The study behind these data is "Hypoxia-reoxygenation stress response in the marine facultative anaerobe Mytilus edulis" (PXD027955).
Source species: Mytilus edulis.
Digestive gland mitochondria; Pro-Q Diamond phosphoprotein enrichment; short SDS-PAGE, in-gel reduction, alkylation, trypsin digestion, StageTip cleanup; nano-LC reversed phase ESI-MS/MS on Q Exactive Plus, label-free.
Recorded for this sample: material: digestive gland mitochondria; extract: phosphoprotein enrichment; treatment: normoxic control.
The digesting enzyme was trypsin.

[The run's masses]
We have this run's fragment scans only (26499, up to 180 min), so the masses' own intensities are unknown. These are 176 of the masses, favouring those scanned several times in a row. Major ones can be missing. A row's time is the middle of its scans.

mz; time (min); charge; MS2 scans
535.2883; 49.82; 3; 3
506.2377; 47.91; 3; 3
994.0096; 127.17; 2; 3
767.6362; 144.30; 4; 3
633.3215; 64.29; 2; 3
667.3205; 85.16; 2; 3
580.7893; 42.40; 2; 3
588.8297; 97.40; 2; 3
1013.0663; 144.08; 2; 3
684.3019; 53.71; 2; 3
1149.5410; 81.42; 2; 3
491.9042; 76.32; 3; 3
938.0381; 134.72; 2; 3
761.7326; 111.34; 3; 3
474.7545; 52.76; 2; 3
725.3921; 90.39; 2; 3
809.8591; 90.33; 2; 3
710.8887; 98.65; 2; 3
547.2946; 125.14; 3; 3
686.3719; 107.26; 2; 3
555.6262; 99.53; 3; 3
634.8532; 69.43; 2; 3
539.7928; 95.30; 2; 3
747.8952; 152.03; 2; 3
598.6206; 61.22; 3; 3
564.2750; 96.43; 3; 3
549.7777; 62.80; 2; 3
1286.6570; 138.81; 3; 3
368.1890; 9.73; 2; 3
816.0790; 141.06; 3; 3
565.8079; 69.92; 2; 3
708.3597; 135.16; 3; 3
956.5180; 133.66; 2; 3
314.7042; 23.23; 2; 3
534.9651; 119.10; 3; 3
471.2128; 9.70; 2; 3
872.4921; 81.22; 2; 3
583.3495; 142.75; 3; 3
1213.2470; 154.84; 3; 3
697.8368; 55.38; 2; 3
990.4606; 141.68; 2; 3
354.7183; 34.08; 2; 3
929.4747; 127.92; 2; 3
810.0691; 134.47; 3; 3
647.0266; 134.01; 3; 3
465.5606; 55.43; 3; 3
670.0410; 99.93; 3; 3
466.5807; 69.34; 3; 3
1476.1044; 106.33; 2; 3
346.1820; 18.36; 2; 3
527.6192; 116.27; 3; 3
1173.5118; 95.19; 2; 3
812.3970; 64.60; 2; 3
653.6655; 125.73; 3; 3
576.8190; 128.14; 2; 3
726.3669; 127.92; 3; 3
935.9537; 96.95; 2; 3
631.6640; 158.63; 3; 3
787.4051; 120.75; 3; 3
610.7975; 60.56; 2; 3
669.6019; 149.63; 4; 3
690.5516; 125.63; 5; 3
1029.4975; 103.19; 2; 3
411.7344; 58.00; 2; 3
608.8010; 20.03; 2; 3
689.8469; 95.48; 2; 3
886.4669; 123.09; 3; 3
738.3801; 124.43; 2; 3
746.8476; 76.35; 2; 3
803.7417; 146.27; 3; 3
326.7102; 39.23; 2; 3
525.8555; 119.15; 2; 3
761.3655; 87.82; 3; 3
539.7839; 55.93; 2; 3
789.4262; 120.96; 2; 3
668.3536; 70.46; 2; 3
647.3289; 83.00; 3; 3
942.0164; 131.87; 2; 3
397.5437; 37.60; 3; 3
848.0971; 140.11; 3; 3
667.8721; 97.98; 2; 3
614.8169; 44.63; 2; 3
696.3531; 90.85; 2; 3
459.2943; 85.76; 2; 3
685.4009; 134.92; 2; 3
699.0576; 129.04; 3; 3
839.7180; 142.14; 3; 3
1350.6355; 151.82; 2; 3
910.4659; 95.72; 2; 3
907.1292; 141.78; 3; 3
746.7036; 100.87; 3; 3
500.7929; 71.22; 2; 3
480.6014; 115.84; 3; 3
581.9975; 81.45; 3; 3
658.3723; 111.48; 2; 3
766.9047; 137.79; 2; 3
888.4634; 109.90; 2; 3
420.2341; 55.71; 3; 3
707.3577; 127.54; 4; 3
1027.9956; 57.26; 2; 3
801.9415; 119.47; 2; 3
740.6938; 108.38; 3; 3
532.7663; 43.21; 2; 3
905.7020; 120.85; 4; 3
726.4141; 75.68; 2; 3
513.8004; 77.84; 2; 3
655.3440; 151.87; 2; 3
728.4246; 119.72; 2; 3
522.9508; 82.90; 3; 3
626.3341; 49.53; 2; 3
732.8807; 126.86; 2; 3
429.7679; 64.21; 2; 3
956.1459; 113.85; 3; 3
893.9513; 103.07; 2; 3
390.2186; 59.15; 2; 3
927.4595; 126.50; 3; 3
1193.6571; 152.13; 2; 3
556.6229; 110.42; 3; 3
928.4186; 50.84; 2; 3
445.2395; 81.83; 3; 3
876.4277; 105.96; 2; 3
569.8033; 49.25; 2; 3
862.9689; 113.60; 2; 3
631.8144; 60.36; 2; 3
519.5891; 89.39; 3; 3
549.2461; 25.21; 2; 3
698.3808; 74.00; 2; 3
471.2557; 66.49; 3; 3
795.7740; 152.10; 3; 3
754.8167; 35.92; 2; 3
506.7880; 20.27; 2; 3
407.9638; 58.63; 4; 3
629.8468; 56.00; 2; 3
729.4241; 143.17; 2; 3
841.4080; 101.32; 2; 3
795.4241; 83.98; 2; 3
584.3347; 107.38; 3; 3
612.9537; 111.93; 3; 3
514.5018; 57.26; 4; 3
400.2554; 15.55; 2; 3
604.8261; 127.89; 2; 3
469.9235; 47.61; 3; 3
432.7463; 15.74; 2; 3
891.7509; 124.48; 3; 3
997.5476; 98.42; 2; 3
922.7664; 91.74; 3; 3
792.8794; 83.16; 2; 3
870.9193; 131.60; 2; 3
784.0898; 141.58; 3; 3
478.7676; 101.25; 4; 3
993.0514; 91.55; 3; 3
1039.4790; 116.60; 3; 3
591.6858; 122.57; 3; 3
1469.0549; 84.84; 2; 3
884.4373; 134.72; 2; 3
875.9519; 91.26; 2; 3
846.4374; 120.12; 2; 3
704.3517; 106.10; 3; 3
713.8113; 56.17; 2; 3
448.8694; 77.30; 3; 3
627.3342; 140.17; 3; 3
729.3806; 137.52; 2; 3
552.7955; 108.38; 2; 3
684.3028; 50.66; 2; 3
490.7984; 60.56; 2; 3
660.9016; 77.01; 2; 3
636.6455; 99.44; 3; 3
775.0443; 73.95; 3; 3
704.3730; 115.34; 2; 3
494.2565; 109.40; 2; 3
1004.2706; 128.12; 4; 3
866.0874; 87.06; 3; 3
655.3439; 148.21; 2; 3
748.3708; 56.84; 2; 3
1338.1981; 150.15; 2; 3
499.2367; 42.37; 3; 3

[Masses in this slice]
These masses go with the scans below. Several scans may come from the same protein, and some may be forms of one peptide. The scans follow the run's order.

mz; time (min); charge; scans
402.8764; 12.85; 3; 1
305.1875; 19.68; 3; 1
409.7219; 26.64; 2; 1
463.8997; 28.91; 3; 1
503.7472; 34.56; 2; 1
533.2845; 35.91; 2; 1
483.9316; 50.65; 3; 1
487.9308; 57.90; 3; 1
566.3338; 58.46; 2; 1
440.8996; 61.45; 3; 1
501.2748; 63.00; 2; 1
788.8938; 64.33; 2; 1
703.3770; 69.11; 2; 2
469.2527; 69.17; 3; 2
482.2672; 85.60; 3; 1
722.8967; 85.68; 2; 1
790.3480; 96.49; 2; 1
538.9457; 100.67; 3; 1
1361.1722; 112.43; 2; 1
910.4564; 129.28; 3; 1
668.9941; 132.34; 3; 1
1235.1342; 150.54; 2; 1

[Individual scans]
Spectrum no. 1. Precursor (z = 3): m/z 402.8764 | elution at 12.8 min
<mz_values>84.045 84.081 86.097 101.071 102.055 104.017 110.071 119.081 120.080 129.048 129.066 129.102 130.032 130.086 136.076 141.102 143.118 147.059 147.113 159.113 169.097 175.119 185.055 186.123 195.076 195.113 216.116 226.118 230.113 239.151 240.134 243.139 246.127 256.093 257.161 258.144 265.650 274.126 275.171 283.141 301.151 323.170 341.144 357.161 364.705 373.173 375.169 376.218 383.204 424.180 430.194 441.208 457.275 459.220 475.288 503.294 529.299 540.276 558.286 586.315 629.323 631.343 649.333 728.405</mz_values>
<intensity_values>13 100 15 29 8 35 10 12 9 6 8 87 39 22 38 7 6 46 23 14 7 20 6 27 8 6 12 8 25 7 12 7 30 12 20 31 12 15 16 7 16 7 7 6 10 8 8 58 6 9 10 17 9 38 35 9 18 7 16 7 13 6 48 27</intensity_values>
Ranked matches: {"GKDSAVC(pam)VTQK": "high"}
Ion assignments:
- 147.113: y1+
- 275.171: y2+
- 376.218: y3+
- 475.288: y4+
- 649.333: y5+
- 186.123: b2+
- 301.151: b3+
- 459.220: b5+
- 230.113: b5++
- 558.286: b6+
- 129.102: y1-H2O+
- 130.086: y1-NH3+
- 257.161: y2-H2O+
- 258.144: y2-NH3+
- 457.275: y4-H2O+
- 169.097: b2-NH3+
- 283.141: b3-H2O+
- 441.208: b5-H2O+
- 540.276: b6-H2O+
- 357.161: internal C(pam)VT-H2O
- 373.173: internal DSAV
- 375.169: internal C(pam)VT
- 84.045: imm. Q-NH3
- 84.081: imm. K-NH3
- 101.071: imm. Q

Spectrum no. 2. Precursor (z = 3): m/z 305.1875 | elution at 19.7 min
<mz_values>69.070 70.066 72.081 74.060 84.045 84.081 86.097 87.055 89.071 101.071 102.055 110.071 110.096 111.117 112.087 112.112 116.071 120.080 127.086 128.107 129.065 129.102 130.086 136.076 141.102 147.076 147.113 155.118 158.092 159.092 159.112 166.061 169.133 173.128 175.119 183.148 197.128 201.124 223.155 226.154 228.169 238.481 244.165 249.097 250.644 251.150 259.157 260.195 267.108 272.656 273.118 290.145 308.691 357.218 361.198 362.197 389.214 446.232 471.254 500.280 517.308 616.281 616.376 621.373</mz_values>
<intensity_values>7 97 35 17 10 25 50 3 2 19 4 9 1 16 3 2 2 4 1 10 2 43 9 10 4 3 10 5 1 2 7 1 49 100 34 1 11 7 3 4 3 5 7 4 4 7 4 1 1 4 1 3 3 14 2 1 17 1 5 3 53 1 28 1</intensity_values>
Ranked matches: {"TVPVKVDR": "very high"}
Ion assignments:
- 175.119: y1+
- 290.145: y2+
- 389.214: y3+
- 517.308: y4+
- 259.157: y4++
- 616.376: y5+
- 308.691: y5++
- 357.218: y6++
- 238.481: y6+++
- 201.124: b2+
- 158.092: y1-NH3+
- 273.118: y2-NH3+
- 500.280: y4-NH3+
- 250.644: y4-NH3++
- 74.060: a1+
- 173.128: a2+
- 169.133: internal VP-CO
- 197.128: internal VP
- 228.169: internal VK
- 70.066: imm. P
- 72.081: imm. V
- 84.081: imm. K-NH3
- 112.087: imm. R-NH3

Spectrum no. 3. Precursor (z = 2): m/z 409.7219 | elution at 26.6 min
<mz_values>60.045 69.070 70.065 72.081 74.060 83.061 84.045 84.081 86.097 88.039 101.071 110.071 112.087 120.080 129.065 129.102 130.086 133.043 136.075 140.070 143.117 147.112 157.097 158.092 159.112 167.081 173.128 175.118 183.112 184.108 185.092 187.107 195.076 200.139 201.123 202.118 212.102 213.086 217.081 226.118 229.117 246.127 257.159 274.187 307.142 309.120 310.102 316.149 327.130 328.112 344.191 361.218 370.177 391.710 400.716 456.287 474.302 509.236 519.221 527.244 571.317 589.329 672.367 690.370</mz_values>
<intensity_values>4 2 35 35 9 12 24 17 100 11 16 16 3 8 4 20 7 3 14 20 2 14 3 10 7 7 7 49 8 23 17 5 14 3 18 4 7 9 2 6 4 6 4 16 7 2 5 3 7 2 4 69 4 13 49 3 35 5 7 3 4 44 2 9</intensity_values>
Ranked matches: {"QTDLSVR": "very high"}
Ion assignments:
- 175.118: y1+
- 274.187: y2+
- 361.218: y3+
- 474.302: y4+
- 589.329: y5+
- 690.370: y6+
- 158.092: y1-NH3+
- 257.159: y2-NH3+
- 344.191: y3-NH3+
- 456.287: y4-H2O+
- 571.317: y5-H2O+
- 672.367: y6-H2O+
- 212.102: b2-H2O+
- 213.086: b2-NH3+
- 327.130: b3-H2O+
- 328.112: b3-NH3+
- 527.244: b5-H2O+
- 101.071: a1+
- 202.118: a2+
- 400.716: prec-H2O++
- 159.112: internal SV-CO
- 173.128: internal LS-CO
- 183.112: internal LS-H2O
- 187.107: internal SV
- 201.123: internal LS
- 217.081: internal TD
- 229.117: internal DL
- 316.149: internal DLS
- 60.045: imm. S
- 72.081: imm. V
- 74.060: imm. T
- 84.045: imm. Q-NH3
- 86.097: imm. L/I
- 88.039: imm. D
- 112.087: imm. R-NH3

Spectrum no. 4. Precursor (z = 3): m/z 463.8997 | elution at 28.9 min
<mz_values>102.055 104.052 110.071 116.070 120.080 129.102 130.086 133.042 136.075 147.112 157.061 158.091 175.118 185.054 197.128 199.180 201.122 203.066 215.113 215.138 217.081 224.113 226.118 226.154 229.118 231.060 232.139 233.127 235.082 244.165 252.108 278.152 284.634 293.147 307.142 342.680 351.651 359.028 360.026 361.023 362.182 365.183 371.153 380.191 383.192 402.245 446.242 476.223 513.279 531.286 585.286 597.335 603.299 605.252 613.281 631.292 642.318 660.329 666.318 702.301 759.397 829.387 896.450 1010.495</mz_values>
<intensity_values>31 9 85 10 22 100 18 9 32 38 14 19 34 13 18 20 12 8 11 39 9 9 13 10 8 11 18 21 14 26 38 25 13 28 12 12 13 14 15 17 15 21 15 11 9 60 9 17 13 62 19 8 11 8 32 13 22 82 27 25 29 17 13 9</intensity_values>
Ranked matches: {"ELHNHVEEGLGR": "very high"}
Ion assignments:
- 175.118: y1+
- 232.139: y2+
- 402.245: y4+
- 531.286: y5+
- 660.329: y6+
- 759.397: y7+
- 896.450: y8+
- 1010.495: y9+
- 383.192: y10+++
- 380.191: b3+
- 631.292: b5+
- 158.091: y1-NH3+
- 215.113: y2-NH3+
- 513.279: y5-H2O+
- 642.318: y6-H2O+
- 362.182: b3-H2O+
- 476.223: b4-H2O+
- 613.281: b5-H2O+
- 307.142: b5-H2O++
- 102.055: a1+
- 215.138: a2+
- 603.299: a5+
- 201.122: internal VE-CO
- 224.113: internal HN-CO
- 229.118: internal VE
- 252.108: internal HN
- 110.071: imm. H

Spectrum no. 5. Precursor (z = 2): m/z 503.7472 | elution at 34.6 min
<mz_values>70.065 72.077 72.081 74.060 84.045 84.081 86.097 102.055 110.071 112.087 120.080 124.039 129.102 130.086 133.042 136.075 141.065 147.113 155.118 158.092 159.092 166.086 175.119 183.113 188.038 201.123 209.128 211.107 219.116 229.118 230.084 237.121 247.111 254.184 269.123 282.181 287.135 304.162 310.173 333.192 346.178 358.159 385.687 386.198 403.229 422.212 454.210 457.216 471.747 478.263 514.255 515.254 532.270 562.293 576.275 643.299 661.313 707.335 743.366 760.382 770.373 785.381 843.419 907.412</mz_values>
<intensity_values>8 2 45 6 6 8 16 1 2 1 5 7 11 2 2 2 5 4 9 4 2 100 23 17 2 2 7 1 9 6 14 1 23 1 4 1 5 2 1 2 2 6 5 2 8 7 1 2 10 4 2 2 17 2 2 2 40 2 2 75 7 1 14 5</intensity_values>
Ranked matches: {"VM(ox)VEEVER": "very high"}
Ion assignments:
- 175.119: y1+
- 304.162: y2+
- 403.229: y3+
- 532.270: y4+
- 661.313: y5+
- 760.382: y6+
- 907.412: y7+
- 454.210: y7++
- 247.111: b2+
- 346.178: b3+
- 158.092: y1-NH3+
- 287.135: y2-NH3+
- 386.198: y3-NH3+
- 514.255: y4-H2O+
- 643.299: y5-H2O+
- 843.419: y7-CH4SO+
- 422.212: y7-CH4SO++
- 183.113: b2-CH4SO+
- 282.181: b3-CH4SO+
- 219.116: a2+
- 471.747: prec-CH4SO++
- 201.123: internal VE-CO
- 211.107: internal VE-H2O
- 229.118: internal VE
- 358.159: internal VEE
- 72.081: imm. V
- 84.045: imm. E-H2O
- 102.055: imm. E
- 112.087: imm. R-NH3

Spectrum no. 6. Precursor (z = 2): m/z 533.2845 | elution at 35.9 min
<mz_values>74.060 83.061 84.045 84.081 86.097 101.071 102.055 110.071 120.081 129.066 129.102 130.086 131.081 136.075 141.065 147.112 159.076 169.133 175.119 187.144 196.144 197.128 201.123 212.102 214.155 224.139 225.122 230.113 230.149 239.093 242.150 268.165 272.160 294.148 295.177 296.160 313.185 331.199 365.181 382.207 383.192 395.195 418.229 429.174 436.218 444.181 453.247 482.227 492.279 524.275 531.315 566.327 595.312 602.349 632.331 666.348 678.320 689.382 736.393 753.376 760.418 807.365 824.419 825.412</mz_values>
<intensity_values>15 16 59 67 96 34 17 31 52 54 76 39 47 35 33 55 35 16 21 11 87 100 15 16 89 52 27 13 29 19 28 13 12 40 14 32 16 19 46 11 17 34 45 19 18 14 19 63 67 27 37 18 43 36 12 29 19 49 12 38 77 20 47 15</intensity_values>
Ranked matches: {"QLASALSTM(ox)K": "very high"}
Ion assignments:
- 147.112: y1+
- 294.148: y2+
- 395.195: y3+
- 482.227: y4+
- 595.312: y5+
- 666.348: y6+
- 753.376: y7+
- 824.419: y8+
- 242.150: b2+
- 313.185: b3+
- 129.102: y1-H2O+
- 130.086: y1-NH3+
- 230.149: y2-CH4SO+
- 331.199: y3-CH4SO+
- 418.229: y4-CH4SO+
- 531.315: y5-CH4SO+
- 602.349: y6-CH4SO+
- 689.382: y7-CH4SO+
- 760.418: y8-CH4SO+
- 224.139: b2-H2O+
- 225.122: b2-NH3+
- 295.177: b3-H2O+
- 296.160: b3-NH3+
- 382.207: b4-H2O+
- 383.192: b4-NH3+
- 453.247: b5-H2O+
- 566.327: b6-H2O+
- 101.071: a1+
- 214.155: a2+
- 524.275: prec-H2O++
- 212.102: internal ASA-H2O
- 230.113: internal ASA
- 272.160: internal LAS
- 74.060: imm. T
- 84.045: imm. Q-NH3
- 84.081: imm. K-NH3
- 86.097: imm. L/I

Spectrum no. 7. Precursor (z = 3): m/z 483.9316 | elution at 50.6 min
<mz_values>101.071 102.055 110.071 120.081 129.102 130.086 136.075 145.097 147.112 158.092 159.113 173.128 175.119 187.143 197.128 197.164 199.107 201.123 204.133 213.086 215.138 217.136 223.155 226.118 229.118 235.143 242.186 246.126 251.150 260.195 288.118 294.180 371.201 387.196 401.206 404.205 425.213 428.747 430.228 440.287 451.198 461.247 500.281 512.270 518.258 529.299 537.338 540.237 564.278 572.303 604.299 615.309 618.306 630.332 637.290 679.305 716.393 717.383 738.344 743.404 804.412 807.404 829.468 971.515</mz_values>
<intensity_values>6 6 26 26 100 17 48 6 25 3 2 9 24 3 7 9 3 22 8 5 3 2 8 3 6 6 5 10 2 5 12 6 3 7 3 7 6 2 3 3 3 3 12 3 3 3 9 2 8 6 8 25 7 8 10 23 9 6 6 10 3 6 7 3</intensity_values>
Ranked matches: {"KITADLKDIM(ox)ER isolated at M+1": "high"}
Ion assignments:
- 175.119: y1+
- 451.198: y3+
- 564.278: y4+
- 679.305: y5+
- 807.404: y6+
- 404.205: y6++
- 518.258: y8++
- 604.299: y10++
- 242.186: b2+
- 529.299: b5+
- 158.092: y1-NH3+
- 387.196: y3-CH4SO+
- 500.281: y4-CH4SO+
- 615.309: y5-CH4SO+
- 743.404: y6-CH4SO+
- 971.515: y8-CH4SO+
- 572.303: y10-CH4SO++
- 512.270: b5-NH3+
- 102.055: imm. E

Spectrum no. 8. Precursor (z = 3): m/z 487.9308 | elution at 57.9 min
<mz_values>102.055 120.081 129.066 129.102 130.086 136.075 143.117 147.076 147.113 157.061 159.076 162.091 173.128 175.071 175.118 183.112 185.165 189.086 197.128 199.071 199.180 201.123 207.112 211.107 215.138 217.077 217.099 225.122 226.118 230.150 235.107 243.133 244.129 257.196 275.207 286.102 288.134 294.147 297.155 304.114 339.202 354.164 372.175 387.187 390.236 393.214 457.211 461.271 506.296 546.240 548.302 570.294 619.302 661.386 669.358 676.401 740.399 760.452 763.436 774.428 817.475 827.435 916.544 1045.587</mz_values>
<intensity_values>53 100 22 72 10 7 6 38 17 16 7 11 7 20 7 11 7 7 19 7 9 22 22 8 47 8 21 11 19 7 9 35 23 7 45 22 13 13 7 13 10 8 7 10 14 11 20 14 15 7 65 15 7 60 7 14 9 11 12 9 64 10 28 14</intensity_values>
Ranked matches: {"SSEIEVGVISADKK": "very high"}
Ion assignments:
- 147.113: y1+
- 275.207: y2+
- 390.236: y3+
- 461.271: y4+
- 548.302: y5+
- 661.386: y6+
- 760.452: y7+
- 817.475: y8+
- 916.544: y9+
- 1045.587: y10+
- 175.071: b2+
- 304.114: b3+
- 546.240: b5+
- 129.102: y1-H2O+
- 130.086: y1-NH3+
- 257.196: y2-H2O+
- 157.061: b2-H2O+
- 286.102: b3-H2O+
- 147.076: a2+
- 354.164: internal EIE-H2O
- 372.175: internal EIE
- 387.187: internal ISAD
- 102.055: imm. E

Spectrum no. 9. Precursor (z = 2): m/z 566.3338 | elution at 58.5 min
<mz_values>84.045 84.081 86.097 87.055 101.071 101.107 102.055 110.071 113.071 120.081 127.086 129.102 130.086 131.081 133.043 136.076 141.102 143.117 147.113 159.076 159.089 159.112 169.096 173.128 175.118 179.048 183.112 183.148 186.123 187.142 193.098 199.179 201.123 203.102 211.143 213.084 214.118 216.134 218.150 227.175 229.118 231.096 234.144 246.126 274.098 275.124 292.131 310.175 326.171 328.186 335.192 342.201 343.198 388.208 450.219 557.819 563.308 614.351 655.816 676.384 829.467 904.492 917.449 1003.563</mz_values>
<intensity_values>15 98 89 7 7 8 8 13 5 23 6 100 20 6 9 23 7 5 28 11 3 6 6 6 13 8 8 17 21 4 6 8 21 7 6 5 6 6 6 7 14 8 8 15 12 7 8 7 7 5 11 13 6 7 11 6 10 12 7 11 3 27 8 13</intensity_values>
Ranked matches: {"KVDILIDTSK": "very high"}
Ion assignments:
- 147.113: y1+
- 234.144: y2+
- 335.192: y3+
- 450.219: y4+
- 563.308: y5+
- 676.384: y6+
- 904.492: y8+
- 1003.563: y9+
- 343.198: b3+
- 129.102: y1-H2O+
- 130.086: y1-NH3+
- 216.134: y2-H2O+
- 211.143: b2-NH3+
- 326.171: b3-NH3+
- 101.107: a1+
- 557.819: prec-NH3++
- 328.186: internal VDI
- 342.201: internal DIL
- 84.081: imm. K-NH3
- 86.097: imm. L/I

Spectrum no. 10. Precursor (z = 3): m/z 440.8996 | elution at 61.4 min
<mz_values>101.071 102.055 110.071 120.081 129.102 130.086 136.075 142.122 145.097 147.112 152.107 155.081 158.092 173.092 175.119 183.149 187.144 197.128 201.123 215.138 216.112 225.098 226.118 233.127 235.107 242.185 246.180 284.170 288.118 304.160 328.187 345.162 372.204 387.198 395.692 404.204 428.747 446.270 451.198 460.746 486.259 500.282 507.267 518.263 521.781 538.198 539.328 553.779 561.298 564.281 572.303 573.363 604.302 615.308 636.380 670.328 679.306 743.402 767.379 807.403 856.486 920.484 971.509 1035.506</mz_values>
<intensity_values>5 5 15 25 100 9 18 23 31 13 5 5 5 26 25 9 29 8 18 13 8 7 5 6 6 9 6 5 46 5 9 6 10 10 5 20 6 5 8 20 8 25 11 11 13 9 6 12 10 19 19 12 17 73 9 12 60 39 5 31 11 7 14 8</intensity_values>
Ranked matches: {"ITADLKDIM(ox)ER": "very high"}
Ion assignments:
- 175.119: y1+
- 304.160: y2+
- 451.198: y3+
- 564.281: y4+
- 679.306: y5+
- 807.403: y6+
- 404.204: y6++
- 920.484: y7+
- 460.746: y7++
- 1035.506: y8+
- 518.263: y8++
- 553.779: y9++
- 604.302: y10++
- 215.138: b2+
- 158.092: y1-NH3+
- 387.198: y3-CH4SO+
- 500.282: y4-CH4SO+
- 615.308: y5-CH4SO+
- 743.402: y6-CH4SO+
- 372.204: y6-CH4SO++
- 395.692: y6-NH3++
- 856.486: y7-CH4SO+
- 428.747: y7-CH4SO++
- 971.509: y8-CH4SO+
- 486.259: y8-CH4SO++
- 521.781: y9-CH4SO++
- 572.303: y10-CH4SO++
- 197.128: b2-H2O+
- 187.144: a2+
- 288.118: internal TAD
- 102.055: imm. E

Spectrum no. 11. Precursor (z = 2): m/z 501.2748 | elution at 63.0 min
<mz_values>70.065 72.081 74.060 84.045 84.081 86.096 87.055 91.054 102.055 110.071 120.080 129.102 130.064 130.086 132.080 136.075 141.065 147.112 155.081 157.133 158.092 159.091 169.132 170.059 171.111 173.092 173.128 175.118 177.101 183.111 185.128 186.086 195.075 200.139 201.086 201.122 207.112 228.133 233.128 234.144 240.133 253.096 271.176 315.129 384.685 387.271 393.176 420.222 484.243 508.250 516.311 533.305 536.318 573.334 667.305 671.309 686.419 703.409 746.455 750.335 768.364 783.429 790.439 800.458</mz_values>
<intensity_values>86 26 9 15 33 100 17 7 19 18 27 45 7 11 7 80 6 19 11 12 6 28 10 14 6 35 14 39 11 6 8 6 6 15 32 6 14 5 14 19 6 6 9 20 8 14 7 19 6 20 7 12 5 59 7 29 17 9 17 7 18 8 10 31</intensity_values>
Ranked matches: {"NPSGIIWSK": "high"}
Ion assignments:
- 147.112: y1+
- 234.144: y2+
- 420.222: y3+
- 533.305: y4+
- 703.409: y6+
- 790.439: y7+
- 129.102: y1-H2O+
- 130.086: y1-NH3+
- 195.075: b2-NH3+
- 87.055: a1+
- 70.065: imm. P
- 84.081: imm. K-NH3
- 86.096: imm. L/I
- 159.091: imm. W
Another precursor seems to contribute: AENLGEVLR [z=2] - y1+ 175.118, b2+ 201.086, b3+ 315.129, y3+ 387.271, y4+ 516.311, y5+ 573.334, y6+ 686.419, y7+ 800.458

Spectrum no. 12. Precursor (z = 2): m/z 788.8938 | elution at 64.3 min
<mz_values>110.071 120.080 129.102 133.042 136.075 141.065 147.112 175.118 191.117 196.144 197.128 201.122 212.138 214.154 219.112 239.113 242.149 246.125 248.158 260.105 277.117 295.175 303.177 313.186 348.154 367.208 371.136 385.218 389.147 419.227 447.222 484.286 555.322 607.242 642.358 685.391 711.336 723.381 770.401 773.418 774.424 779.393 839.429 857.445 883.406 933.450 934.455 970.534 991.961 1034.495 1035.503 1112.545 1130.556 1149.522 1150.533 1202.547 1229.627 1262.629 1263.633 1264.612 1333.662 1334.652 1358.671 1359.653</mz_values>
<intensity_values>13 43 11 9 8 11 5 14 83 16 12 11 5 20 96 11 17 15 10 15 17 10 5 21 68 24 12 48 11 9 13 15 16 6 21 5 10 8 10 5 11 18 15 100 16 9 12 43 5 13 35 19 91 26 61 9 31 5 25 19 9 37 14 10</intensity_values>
Ranked matches: {"AFEVC(cam)ISQSAVHTK": "very high"}
Ion assignments:
- 147.112: y1+
- 248.158: y2+
- 385.218: y3+
- 484.286: y4+
- 555.322: y5+
- 642.358: y6+
- 857.445: y8+
- 970.534: y9+
- 1130.556: y10+
- 1229.627: y11+
- 1358.671: y12+
- 219.112: b2+
- 348.154: b3+
- 447.222: b4+
- 129.102: y1-H2O+
- 367.208: y3-H2O+
- 839.429: y8-H2O+
- 1112.545: y10-H2O+
- 191.117: a2+
- 419.227: a4+
- 201.122: internal IS
- 239.113: internal HT
- 260.105: internal VC(cam)
- 277.117: internal FE
- 371.136: internal EVC(cam)-H2O
- 389.147: internal EVC(cam)
- 110.071: imm. H
- 120.080: imm. F
- 133.042: imm. C(cam)

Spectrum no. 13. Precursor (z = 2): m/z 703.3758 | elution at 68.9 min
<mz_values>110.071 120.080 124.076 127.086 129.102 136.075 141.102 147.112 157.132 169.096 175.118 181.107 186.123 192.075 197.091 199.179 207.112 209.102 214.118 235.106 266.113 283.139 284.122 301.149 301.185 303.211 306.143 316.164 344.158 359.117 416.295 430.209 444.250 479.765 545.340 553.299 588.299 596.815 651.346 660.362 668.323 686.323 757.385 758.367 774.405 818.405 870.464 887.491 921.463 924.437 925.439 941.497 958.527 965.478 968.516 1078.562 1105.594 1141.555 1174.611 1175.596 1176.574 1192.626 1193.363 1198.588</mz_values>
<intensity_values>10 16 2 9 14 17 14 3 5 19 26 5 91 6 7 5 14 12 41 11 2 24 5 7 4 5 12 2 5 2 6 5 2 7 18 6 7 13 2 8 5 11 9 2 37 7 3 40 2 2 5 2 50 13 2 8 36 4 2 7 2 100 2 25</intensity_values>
Ranked matches: {"NVSFALNDEIKR": "very high"}
Ion assignments:
- 175.118: y1+
- 303.211: y2+
- 416.295: y3+
- 545.340: y4+
- 660.362: y5+
- 774.405: y6+
- 887.491: y7+
- 444.250: y7++
- 958.527: y8+
- 479.765: y8++
- 1105.594: y9+
- 553.299: y9++
- 1192.626: y10+
- 596.815: y10++
- 214.118: b2+
- 301.149: b3+
- 757.385: y6-NH3+
- 870.464: y7-NH3+
- 941.497: y8-NH3+
- 1174.611: y10-H2O+
- 1175.596: y10-NH3+
- 588.299: y10-NH3++
- 197.091: b2-NH3+
- 283.139: b3-H2O+
- 284.122: b3-NH3+
- 430.209: b4-H2O+
- 186.123: a2+
- 207.112: internal SF-CO
- 235.106: internal SF
- 306.143: internal SFA
- 359.117: internal NDE
- 120.080: imm. F

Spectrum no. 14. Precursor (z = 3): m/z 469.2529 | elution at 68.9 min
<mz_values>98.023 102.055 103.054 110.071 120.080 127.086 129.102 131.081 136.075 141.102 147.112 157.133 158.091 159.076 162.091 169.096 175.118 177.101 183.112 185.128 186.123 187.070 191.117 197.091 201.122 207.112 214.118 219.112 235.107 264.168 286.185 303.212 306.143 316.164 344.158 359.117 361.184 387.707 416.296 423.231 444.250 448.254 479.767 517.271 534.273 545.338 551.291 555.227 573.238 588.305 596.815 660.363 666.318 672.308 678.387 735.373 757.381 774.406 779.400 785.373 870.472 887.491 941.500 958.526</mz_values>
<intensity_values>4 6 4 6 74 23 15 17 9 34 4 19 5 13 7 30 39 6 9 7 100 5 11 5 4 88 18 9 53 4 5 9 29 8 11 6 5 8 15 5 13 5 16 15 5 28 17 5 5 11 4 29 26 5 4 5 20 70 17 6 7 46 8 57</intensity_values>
The same neutral mass as scan 13, at another charge and at about the same time. Recurring here: scan 13's y4+, y5+, y6+, y7+, y7++, y8+, y8++ and y10++.
Ranked matches: {"NVSFALNDEIKR": "very high"}
Ion assignments:
- 175.118: y1+
- 303.212: y2+
- 416.296: y3+
- 545.338: y4+
- 660.363: y5+
- 774.406: y6+
- 387.707: y6++
- 887.491: y7+
- 444.250: y7++
- 958.526: y8+
- 479.767: y8++
- 596.815: y10++
- 214.118: b2+
- 158.091: y1-NH3+
- 286.185: y2-NH3+
- 264.168: y4-H2O++
- 757.381: y6-NH3+
- 870.472: y7-NH3+
- 941.500: y8-NH3+
- 588.305: y10-NH3++
- 197.091: b2-NH3+
- 186.123: a2+
- 157.133: internal AL-CO
- 185.128: internal AL
- 191.117: internal FA-CO
- 207.112: internal SF-CO
- 219.112: internal FA
- 235.107: internal SF
- 306.143: internal SFA
- 359.117: internal NDE
- 102.055: imm. E
- 120.080: imm. F

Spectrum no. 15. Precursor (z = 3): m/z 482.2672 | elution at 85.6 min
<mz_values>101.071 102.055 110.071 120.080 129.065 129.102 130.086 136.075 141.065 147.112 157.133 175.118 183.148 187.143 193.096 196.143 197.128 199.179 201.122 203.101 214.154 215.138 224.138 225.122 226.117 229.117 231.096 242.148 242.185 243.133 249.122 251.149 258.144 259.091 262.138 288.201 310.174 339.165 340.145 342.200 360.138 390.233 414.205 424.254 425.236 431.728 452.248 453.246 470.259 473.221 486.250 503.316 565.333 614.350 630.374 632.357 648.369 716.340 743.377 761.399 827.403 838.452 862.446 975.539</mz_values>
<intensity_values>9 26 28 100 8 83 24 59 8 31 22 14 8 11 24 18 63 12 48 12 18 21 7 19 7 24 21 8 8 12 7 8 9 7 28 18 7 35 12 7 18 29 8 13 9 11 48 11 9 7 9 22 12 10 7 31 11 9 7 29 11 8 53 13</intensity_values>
Ranked matches: {"QLDLLTEEIKDK": "very high"}
Ion assignments:
- 147.112: y1+
- 262.138: y2+
- 390.233: y3+
- 503.316: y4+
- 632.357: y5+
- 761.399: y6+
- 862.446: y7+
- 431.728: y7++
- 975.539: y8+
- 242.148: b2+
- 470.259: b4+
- 129.102: y1-H2O+
- 130.086: y1-NH3+
- 614.350: y5-H2O+
- 224.138: b2-H2O+
- 225.122: b2-NH3+
- 339.165: b3-H2O+
- 340.145: b3-NH3+
- 452.248: b4-H2O+
- 565.333: b5-H2O+
- 101.071: a1+
- 214.154: a2+
- 342.200: internal LDL
- 360.138: internal TEE
- 473.221: internal LTEE
- 486.250: internal EIKD
- 102.055: imm. E

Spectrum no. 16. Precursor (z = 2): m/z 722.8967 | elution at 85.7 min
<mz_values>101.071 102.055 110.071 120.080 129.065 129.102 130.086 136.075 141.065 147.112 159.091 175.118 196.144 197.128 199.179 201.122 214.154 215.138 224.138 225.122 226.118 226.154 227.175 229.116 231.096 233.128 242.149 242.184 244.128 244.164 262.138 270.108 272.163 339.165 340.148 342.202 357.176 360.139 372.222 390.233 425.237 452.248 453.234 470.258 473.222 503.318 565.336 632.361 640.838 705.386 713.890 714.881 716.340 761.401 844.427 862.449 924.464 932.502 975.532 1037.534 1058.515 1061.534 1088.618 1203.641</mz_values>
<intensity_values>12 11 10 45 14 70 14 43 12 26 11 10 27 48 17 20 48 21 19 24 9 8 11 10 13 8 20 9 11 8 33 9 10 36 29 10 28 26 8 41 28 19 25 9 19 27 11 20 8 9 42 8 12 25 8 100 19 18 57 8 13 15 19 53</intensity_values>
The same neutral mass as scan 15, at another charge and at about the same time. Shared peaks include scan 15's y1+, y2+, y3+, y4+, y5+, y6+, y7+ and y8+.
Ranked matches: {"QLDLLTEEIKDK": "very high"}
Ion assignments:
- 147.112: y1+
- 262.138: y2+
- 390.233: y3+
- 503.318: y4+
- 632.361: y5+
- 761.401: y6+
- 862.449: y7+
- 975.532: y8+
- 1088.618: y9+
- 1203.641: y10+
- 242.149: b2+
- 357.176: b3+
- 470.258: b4+
- 129.102: y1-H2O+
- 130.086: y1-NH3+
- 244.128: y2-H2O+
- 372.222: y3-H2O+
- 224.138: b2-H2O+
- 225.122: b2-NH3+
- 339.165: b3-H2O+
- 340.148: b3-NH3+
- 452.248: b4-H2O+
- 453.234: b4-NH3+
- 565.336: b5-H2O+
- 924.464: b8-H2O+
- 640.838: b11-H2O++
- 101.071: a1+
- 214.154: a2+
- 713.890: prec-H2O++
- 197.128: internal LT-H2O
- 199.179: internal LL-CO
- 201.122: internal LD-CO
- 215.138: internal LT
- 227.175: internal LL
- 229.116: internal LD
- 231.096: internal TE
- 242.184: internal IK
- 342.202: internal LDL
- 360.139: internal TEE
- 473.222: internal LTEE
- 102.055: imm. E

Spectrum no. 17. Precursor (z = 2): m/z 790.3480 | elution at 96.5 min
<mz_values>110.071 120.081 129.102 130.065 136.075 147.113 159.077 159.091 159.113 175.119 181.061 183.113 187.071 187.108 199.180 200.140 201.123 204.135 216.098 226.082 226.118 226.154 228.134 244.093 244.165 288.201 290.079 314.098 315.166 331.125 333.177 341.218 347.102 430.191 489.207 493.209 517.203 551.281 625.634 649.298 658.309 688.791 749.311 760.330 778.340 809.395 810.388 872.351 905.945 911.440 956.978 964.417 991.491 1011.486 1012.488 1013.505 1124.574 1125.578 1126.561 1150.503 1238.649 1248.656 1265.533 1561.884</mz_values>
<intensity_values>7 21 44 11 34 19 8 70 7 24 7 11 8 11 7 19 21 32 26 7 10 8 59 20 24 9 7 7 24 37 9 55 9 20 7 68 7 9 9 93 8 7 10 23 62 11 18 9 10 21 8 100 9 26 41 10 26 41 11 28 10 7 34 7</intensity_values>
Ranked matches: {"VSQDWWEGVC(cam)EGK": "very high"}
Ion assignments:
- 147.113: y1+
- 204.135: y2+
- 333.177: y3+
- 493.209: y4+
- 649.298: y6+
- 778.340: y7+
- 964.417: y8+
- 1150.503: y9+
- 1265.533: y10+
- 187.108: b2+
- 315.166: b3+
- 430.191: b4+
- 129.102: y1-H2O+
- 760.330: y7-H2O+
- 688.791: y11-NH3++
- 159.113: a2+
- 159.077: internal EG-CO
- 187.071: internal EG
- 216.098: internal SQ
- 244.093: internal QD
- 290.079: internal C(cam)E
- 331.125: internal SQD
- 347.102: internal C(cam)EG
- 517.203: internal SQDW
- 159.091: imm. W

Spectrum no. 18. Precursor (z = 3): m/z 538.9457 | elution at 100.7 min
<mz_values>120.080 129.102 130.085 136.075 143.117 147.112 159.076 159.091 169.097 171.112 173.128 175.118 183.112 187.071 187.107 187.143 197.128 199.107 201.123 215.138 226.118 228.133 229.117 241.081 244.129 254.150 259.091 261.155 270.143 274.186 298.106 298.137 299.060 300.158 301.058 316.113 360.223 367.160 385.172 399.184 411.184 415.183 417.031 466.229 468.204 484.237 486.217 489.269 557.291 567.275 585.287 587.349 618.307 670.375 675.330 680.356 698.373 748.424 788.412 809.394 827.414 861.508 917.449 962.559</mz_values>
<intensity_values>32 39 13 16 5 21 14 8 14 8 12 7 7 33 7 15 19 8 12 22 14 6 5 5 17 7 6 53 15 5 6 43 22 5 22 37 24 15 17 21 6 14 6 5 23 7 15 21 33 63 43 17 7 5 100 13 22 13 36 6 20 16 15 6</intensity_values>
Ranked matches: {"TPAESVIELGEEVNK": "very high"}
Ion assignments:
- 147.112: y1+
- 261.155: y2+
- 360.223: y3+
- 489.269: y4+
- 618.307: y5+
- 675.330: y6+
- 788.412: y7+
- 917.449: y8+
- 199.107: b2+
- 270.143: b3+
- 399.184: b4+
- 486.217: b5+
- 585.287: b6+
- 698.373: b7+
- 827.414: b8+
- 129.102: y1-H2O+
- 130.085: y1-NH3+
- 244.129: y2-NH3+
- 468.204: b5-H2O+
- 567.275: b6-H2O+
- 680.356: b7-H2O+
- 809.394: b8-H2O+
- 171.112: a2+
- 557.291: a6+
- 670.375: a7+
- 159.076: internal GE-CO
- 169.097: internal PA
- 187.071: internal GE
- 187.107: internal SV
- 201.123: internal EV-CO
- 229.117: internal EV
- 241.081: internal EE-H2O
- 259.091: internal EE
- 298.137: internal PAE
- 316.113: internal GEE
- 385.172: internal PAES
- 415.183: internal GEEV
- 484.237: internal PAESV

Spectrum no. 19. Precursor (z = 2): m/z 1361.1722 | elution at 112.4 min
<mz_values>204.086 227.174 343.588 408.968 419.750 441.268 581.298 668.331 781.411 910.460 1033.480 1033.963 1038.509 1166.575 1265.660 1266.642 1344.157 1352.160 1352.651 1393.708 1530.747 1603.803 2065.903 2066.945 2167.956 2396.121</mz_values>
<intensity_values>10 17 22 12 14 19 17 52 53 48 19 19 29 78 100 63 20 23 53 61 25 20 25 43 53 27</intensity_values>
Ranked matches: {"LIVDLTSSNC(cam)SHQVQQELSSTFAR isolated at M+1": "high", "LIVDLTSSN(deam)C(cam)SHQVQQELSSTFAR": "very low"}
Ion assignments, taking the likeliest candidate:
- 581.298: y5+
- 668.331: y6+
- 781.411: y7+
- 910.460: y8+
- 1038.509: y9+
- 1166.575: y10+
- 1265.660: y11+
- 1393.708: y12+
- 1530.747: y13+
- 2065.903: y18+
- 1033.480: y18++
- 227.174: b2+
- 441.268: b4+
- 1352.160: prec-NH3++
- 1352.651: prec-NH3++ M+1

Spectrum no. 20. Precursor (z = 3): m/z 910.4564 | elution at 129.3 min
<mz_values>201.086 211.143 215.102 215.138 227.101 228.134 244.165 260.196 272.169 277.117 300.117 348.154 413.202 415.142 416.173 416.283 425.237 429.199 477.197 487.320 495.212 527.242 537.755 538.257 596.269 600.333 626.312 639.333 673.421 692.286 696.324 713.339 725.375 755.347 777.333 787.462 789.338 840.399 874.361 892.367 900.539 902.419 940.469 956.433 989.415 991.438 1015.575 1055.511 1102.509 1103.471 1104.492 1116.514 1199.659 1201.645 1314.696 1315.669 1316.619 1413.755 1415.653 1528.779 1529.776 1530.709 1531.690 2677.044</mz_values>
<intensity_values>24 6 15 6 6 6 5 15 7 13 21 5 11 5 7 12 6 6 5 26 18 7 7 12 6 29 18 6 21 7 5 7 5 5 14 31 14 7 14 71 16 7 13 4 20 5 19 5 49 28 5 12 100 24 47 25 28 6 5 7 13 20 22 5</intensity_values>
Ranked matches: {"AEFEKGDDPLVDVDPSDINSVAGVLK": "very high"}
Ion assignments:
- 260.196: y2+
- 416.283: y4+
- 487.320: y5+
- 244.165: y5++
- 673.421: y7+
- 787.462: y8+
- 900.539: y9+
- 1015.575: y10+
- 1199.659: y12+
- 600.333: y12++
- 1314.696: y13+
- 1413.755: y14+
- 1528.779: y15+
- 201.086: b2+
- 348.154: b3+
- 477.197: b4+
- 777.333: b7+
- 892.367: b8+
- 989.415: b9+
- 495.212: b9++
- 1102.509: b10+
- 1415.653: b13+
- 1530.709: b14+
- 874.361: b8-H2O+
- 211.143: internal PL
- 215.102: internal VD
- 228.134: internal IN
- 277.117: internal EF
- 300.117: internal DPS
- 413.202: internal PSDI
- 415.142: internal DPSD
- 416.173: internal KGDD
- 425.237: internal DPLV
- 429.199: internal VDVD
- 527.242: internal PSDIN
- 639.333: internal PLVDVD
- 1529.776: y15+ M+1

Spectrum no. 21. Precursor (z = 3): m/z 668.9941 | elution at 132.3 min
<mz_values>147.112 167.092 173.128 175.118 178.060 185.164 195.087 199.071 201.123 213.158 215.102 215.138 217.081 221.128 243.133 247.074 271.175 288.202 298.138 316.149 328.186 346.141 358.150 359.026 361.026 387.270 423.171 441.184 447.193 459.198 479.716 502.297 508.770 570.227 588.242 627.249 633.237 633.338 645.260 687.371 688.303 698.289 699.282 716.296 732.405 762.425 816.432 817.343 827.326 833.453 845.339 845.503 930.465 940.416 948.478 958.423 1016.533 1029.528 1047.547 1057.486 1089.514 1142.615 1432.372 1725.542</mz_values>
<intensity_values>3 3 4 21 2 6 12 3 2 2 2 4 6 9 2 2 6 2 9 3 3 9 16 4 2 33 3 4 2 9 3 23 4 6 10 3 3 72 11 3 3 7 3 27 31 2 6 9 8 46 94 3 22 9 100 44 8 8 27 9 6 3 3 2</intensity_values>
Ranked matches: {"GHYTEGAELVDTVMDVIR": "very high"}
Ion assignments:
- 175.118: y1+
- 288.202: y2+
- 387.270: y3+
- 502.297: y4+
- 633.338: y5+
- 732.405: y6+
- 833.453: y7+
- 948.478: y8+
- 1047.547: y9+
- 195.087: b2+
- 358.150: b3+
- 459.198: b4+
- 588.242: b5+
- 645.260: b6+
- 716.296: b7+
- 845.339: b8+
- 423.171: b8++
- 958.423: b9+
- 479.716: b9++
- 1057.486: b10+
- 271.175: y2-NH3+
- 816.432: y7-NH3+
- 930.465: y8-H2O+
- 1029.528: y9-H2O+
- 1142.615: y10-H2O+
- 441.184: b4-H2O+
- 570.227: b5-H2O+
- 627.249: b6-H2O+
- 698.289: b7-H2O+
- 827.326: b8-H2O+
- 940.416: b9-H2O+
- 167.092: a2+
- 688.303: a7+
- 817.343: a8+
- 173.128: internal TV-CO
- 185.164: internal LV-CO
- 199.071: internal DT-H2O
- 201.123: internal TV
- 213.158: internal LV
- 215.102: internal VD
- 215.138: internal EL-CO
- 217.081: internal DT
- 243.133: internal EL
- 247.074: internal MD
- 298.138: internal VDT-H2O
- 316.149: internal VDT
- 328.186: internal LVD
- 346.141: internal VMD
- 447.193: internal DTVM

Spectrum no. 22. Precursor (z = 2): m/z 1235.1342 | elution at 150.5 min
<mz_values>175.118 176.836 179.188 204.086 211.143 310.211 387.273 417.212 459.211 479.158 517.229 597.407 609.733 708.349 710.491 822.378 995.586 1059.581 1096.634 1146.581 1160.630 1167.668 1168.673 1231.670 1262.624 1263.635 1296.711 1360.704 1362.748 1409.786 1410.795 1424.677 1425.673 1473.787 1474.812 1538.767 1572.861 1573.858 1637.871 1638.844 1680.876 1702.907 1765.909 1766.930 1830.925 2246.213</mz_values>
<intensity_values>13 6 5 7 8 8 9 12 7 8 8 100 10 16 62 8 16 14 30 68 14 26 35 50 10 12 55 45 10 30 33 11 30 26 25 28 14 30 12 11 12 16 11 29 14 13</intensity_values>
Ranked matches: {"LFGGSLEEYIEATSM(ox)DIPLVIR": "high"}
Ion assignments:
- 175.118: y1+
- 387.273: y3+
- 597.407: y5+
- 710.491: y6+
- 1059.581: y9+
- 1160.630: y10+
- 1231.670: y11+
- 1360.704: y12+
- 1473.787: y13+
- 1765.909: y15+
- 995.586: y9-CH4SO+
- 1096.634: y10-CH4SO+
- 1167.668: y11-CH4SO+
- 1296.711: y12-CH4SO+
- 1572.861: y14-CH4SO+
- 310.211: internal PLV
- 459.211: internal SLEE
- 1168.673: y11-CH4SO+ M+1

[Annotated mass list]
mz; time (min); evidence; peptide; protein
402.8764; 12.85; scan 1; GKDSAVC(pam)VTQK; Proteasome subunit alpha type (A0A8S3UDH9)
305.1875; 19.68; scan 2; TVPVKVDR; SAM50 (A0A8S3STP7)
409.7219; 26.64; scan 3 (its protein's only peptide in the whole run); QTDLSVR; CERS5_6 (A0A8S3R086) (rests on one peptide)
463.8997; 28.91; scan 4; ELHNHVEEGLGR; MFN2 (A0A8S3RX23)
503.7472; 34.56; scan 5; VM(ox)VEEVER; MFN2 (A0A8S3RX23)
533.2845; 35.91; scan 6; QLASALSTM(ox)K; MFN2 (A0A8S3RX23)
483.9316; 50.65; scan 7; KITADLKDIM(ox)ER isolated at M+1; MFN2 (A0A8S3RX23)
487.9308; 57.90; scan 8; SSEIEVGVISADKK; Proteasome subunit alpha type (A0A8S3UDH9)
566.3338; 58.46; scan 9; KVDILIDTSK; SAM50 (A0A8S3STP7)
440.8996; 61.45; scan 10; ITADLKDIM(ox)ER; MFN2 (A0A8S3RX23)
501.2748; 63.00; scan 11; NPSGIIWSK; Methenyltetrahydrofolate synthase domain-containing protein (A0A8S3SCC6)
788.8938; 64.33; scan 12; AFEVC(cam)ISQSAVHTK; MFN2 (A0A8S3RX23)
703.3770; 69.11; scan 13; NVSFALNDEIKR; MFN2 (A0A8S3RX23)
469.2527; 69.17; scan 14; NVSFALNDEIKR; MFN2 (A0A8S3RX23)
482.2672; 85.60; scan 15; QLDLLTEEIKDK; MFN2 (A0A8S3RX23)
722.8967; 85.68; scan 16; QLDLLTEEIKDK; MFN2 (A0A8S3RX23)
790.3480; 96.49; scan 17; VSQDWWEGVC(cam)EGK; SRGAP (A0A8S3SLG4)
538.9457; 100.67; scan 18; TPAESVIELGEEVNK; Methenyltetrahydrofolate synthase domain-containing protein (A0A8S3SCC6)
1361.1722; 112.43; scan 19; LIVDLTSSNC(cam)SHQVQQELSSTFAR isolated at M+1; MFN2 (A0A8S3RX23)
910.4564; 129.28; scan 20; AEFEKGDDPLVDVDPSDINSVAGVLK; SRGAP (A0A8S3SLG4)
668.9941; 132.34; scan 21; GHYTEGAELVDTVMDVIR; Tubulin beta chain (A0A8S3SMY1)
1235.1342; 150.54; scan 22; LFGGSLEEYIEATSM(ox)DIPLVIR; SRGAP (A0A8S3SLG4)

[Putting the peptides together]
- Scans 1 and 8: 2 peptides of Proteasome subunit alpha type (MEDL_52986, A0A8S3UDH9). These scans cover residues 44-54 and 212-225 of its 246 residues.
- Scans 2 and 9: 2 peptides of SAM50 (MEDL_36870, A0A8S3STP7). These scans cover residues 37-44 and 93-102 of its 468 residues.
- Scans 4, 5, 6, 7, 10, 12, 13, 14, 15, 16 and 19: 9 peptides of MFN2 (MEDL_27245, A0A8S3RX23). These scans cover residues 178-187, 345-358, 368-379, 408-419, 422-441, 466-477 and 614-637 of its 756 residues.
- Scans 11 and 18: 2 peptides of Methenyltetrahydrofolate synthase domain-containing protein (MEDL_30568, A0A8S3SCC6). These scans cover residues 5-19 and 228-236 of its 542 residues.
- Scans 17, 20 and 22: 3 peptides of SRGAP (MEDL_34433, A0A8S3SLG4). These scans cover residues 88-109, 140-165 and 351-363 of its 744 residues.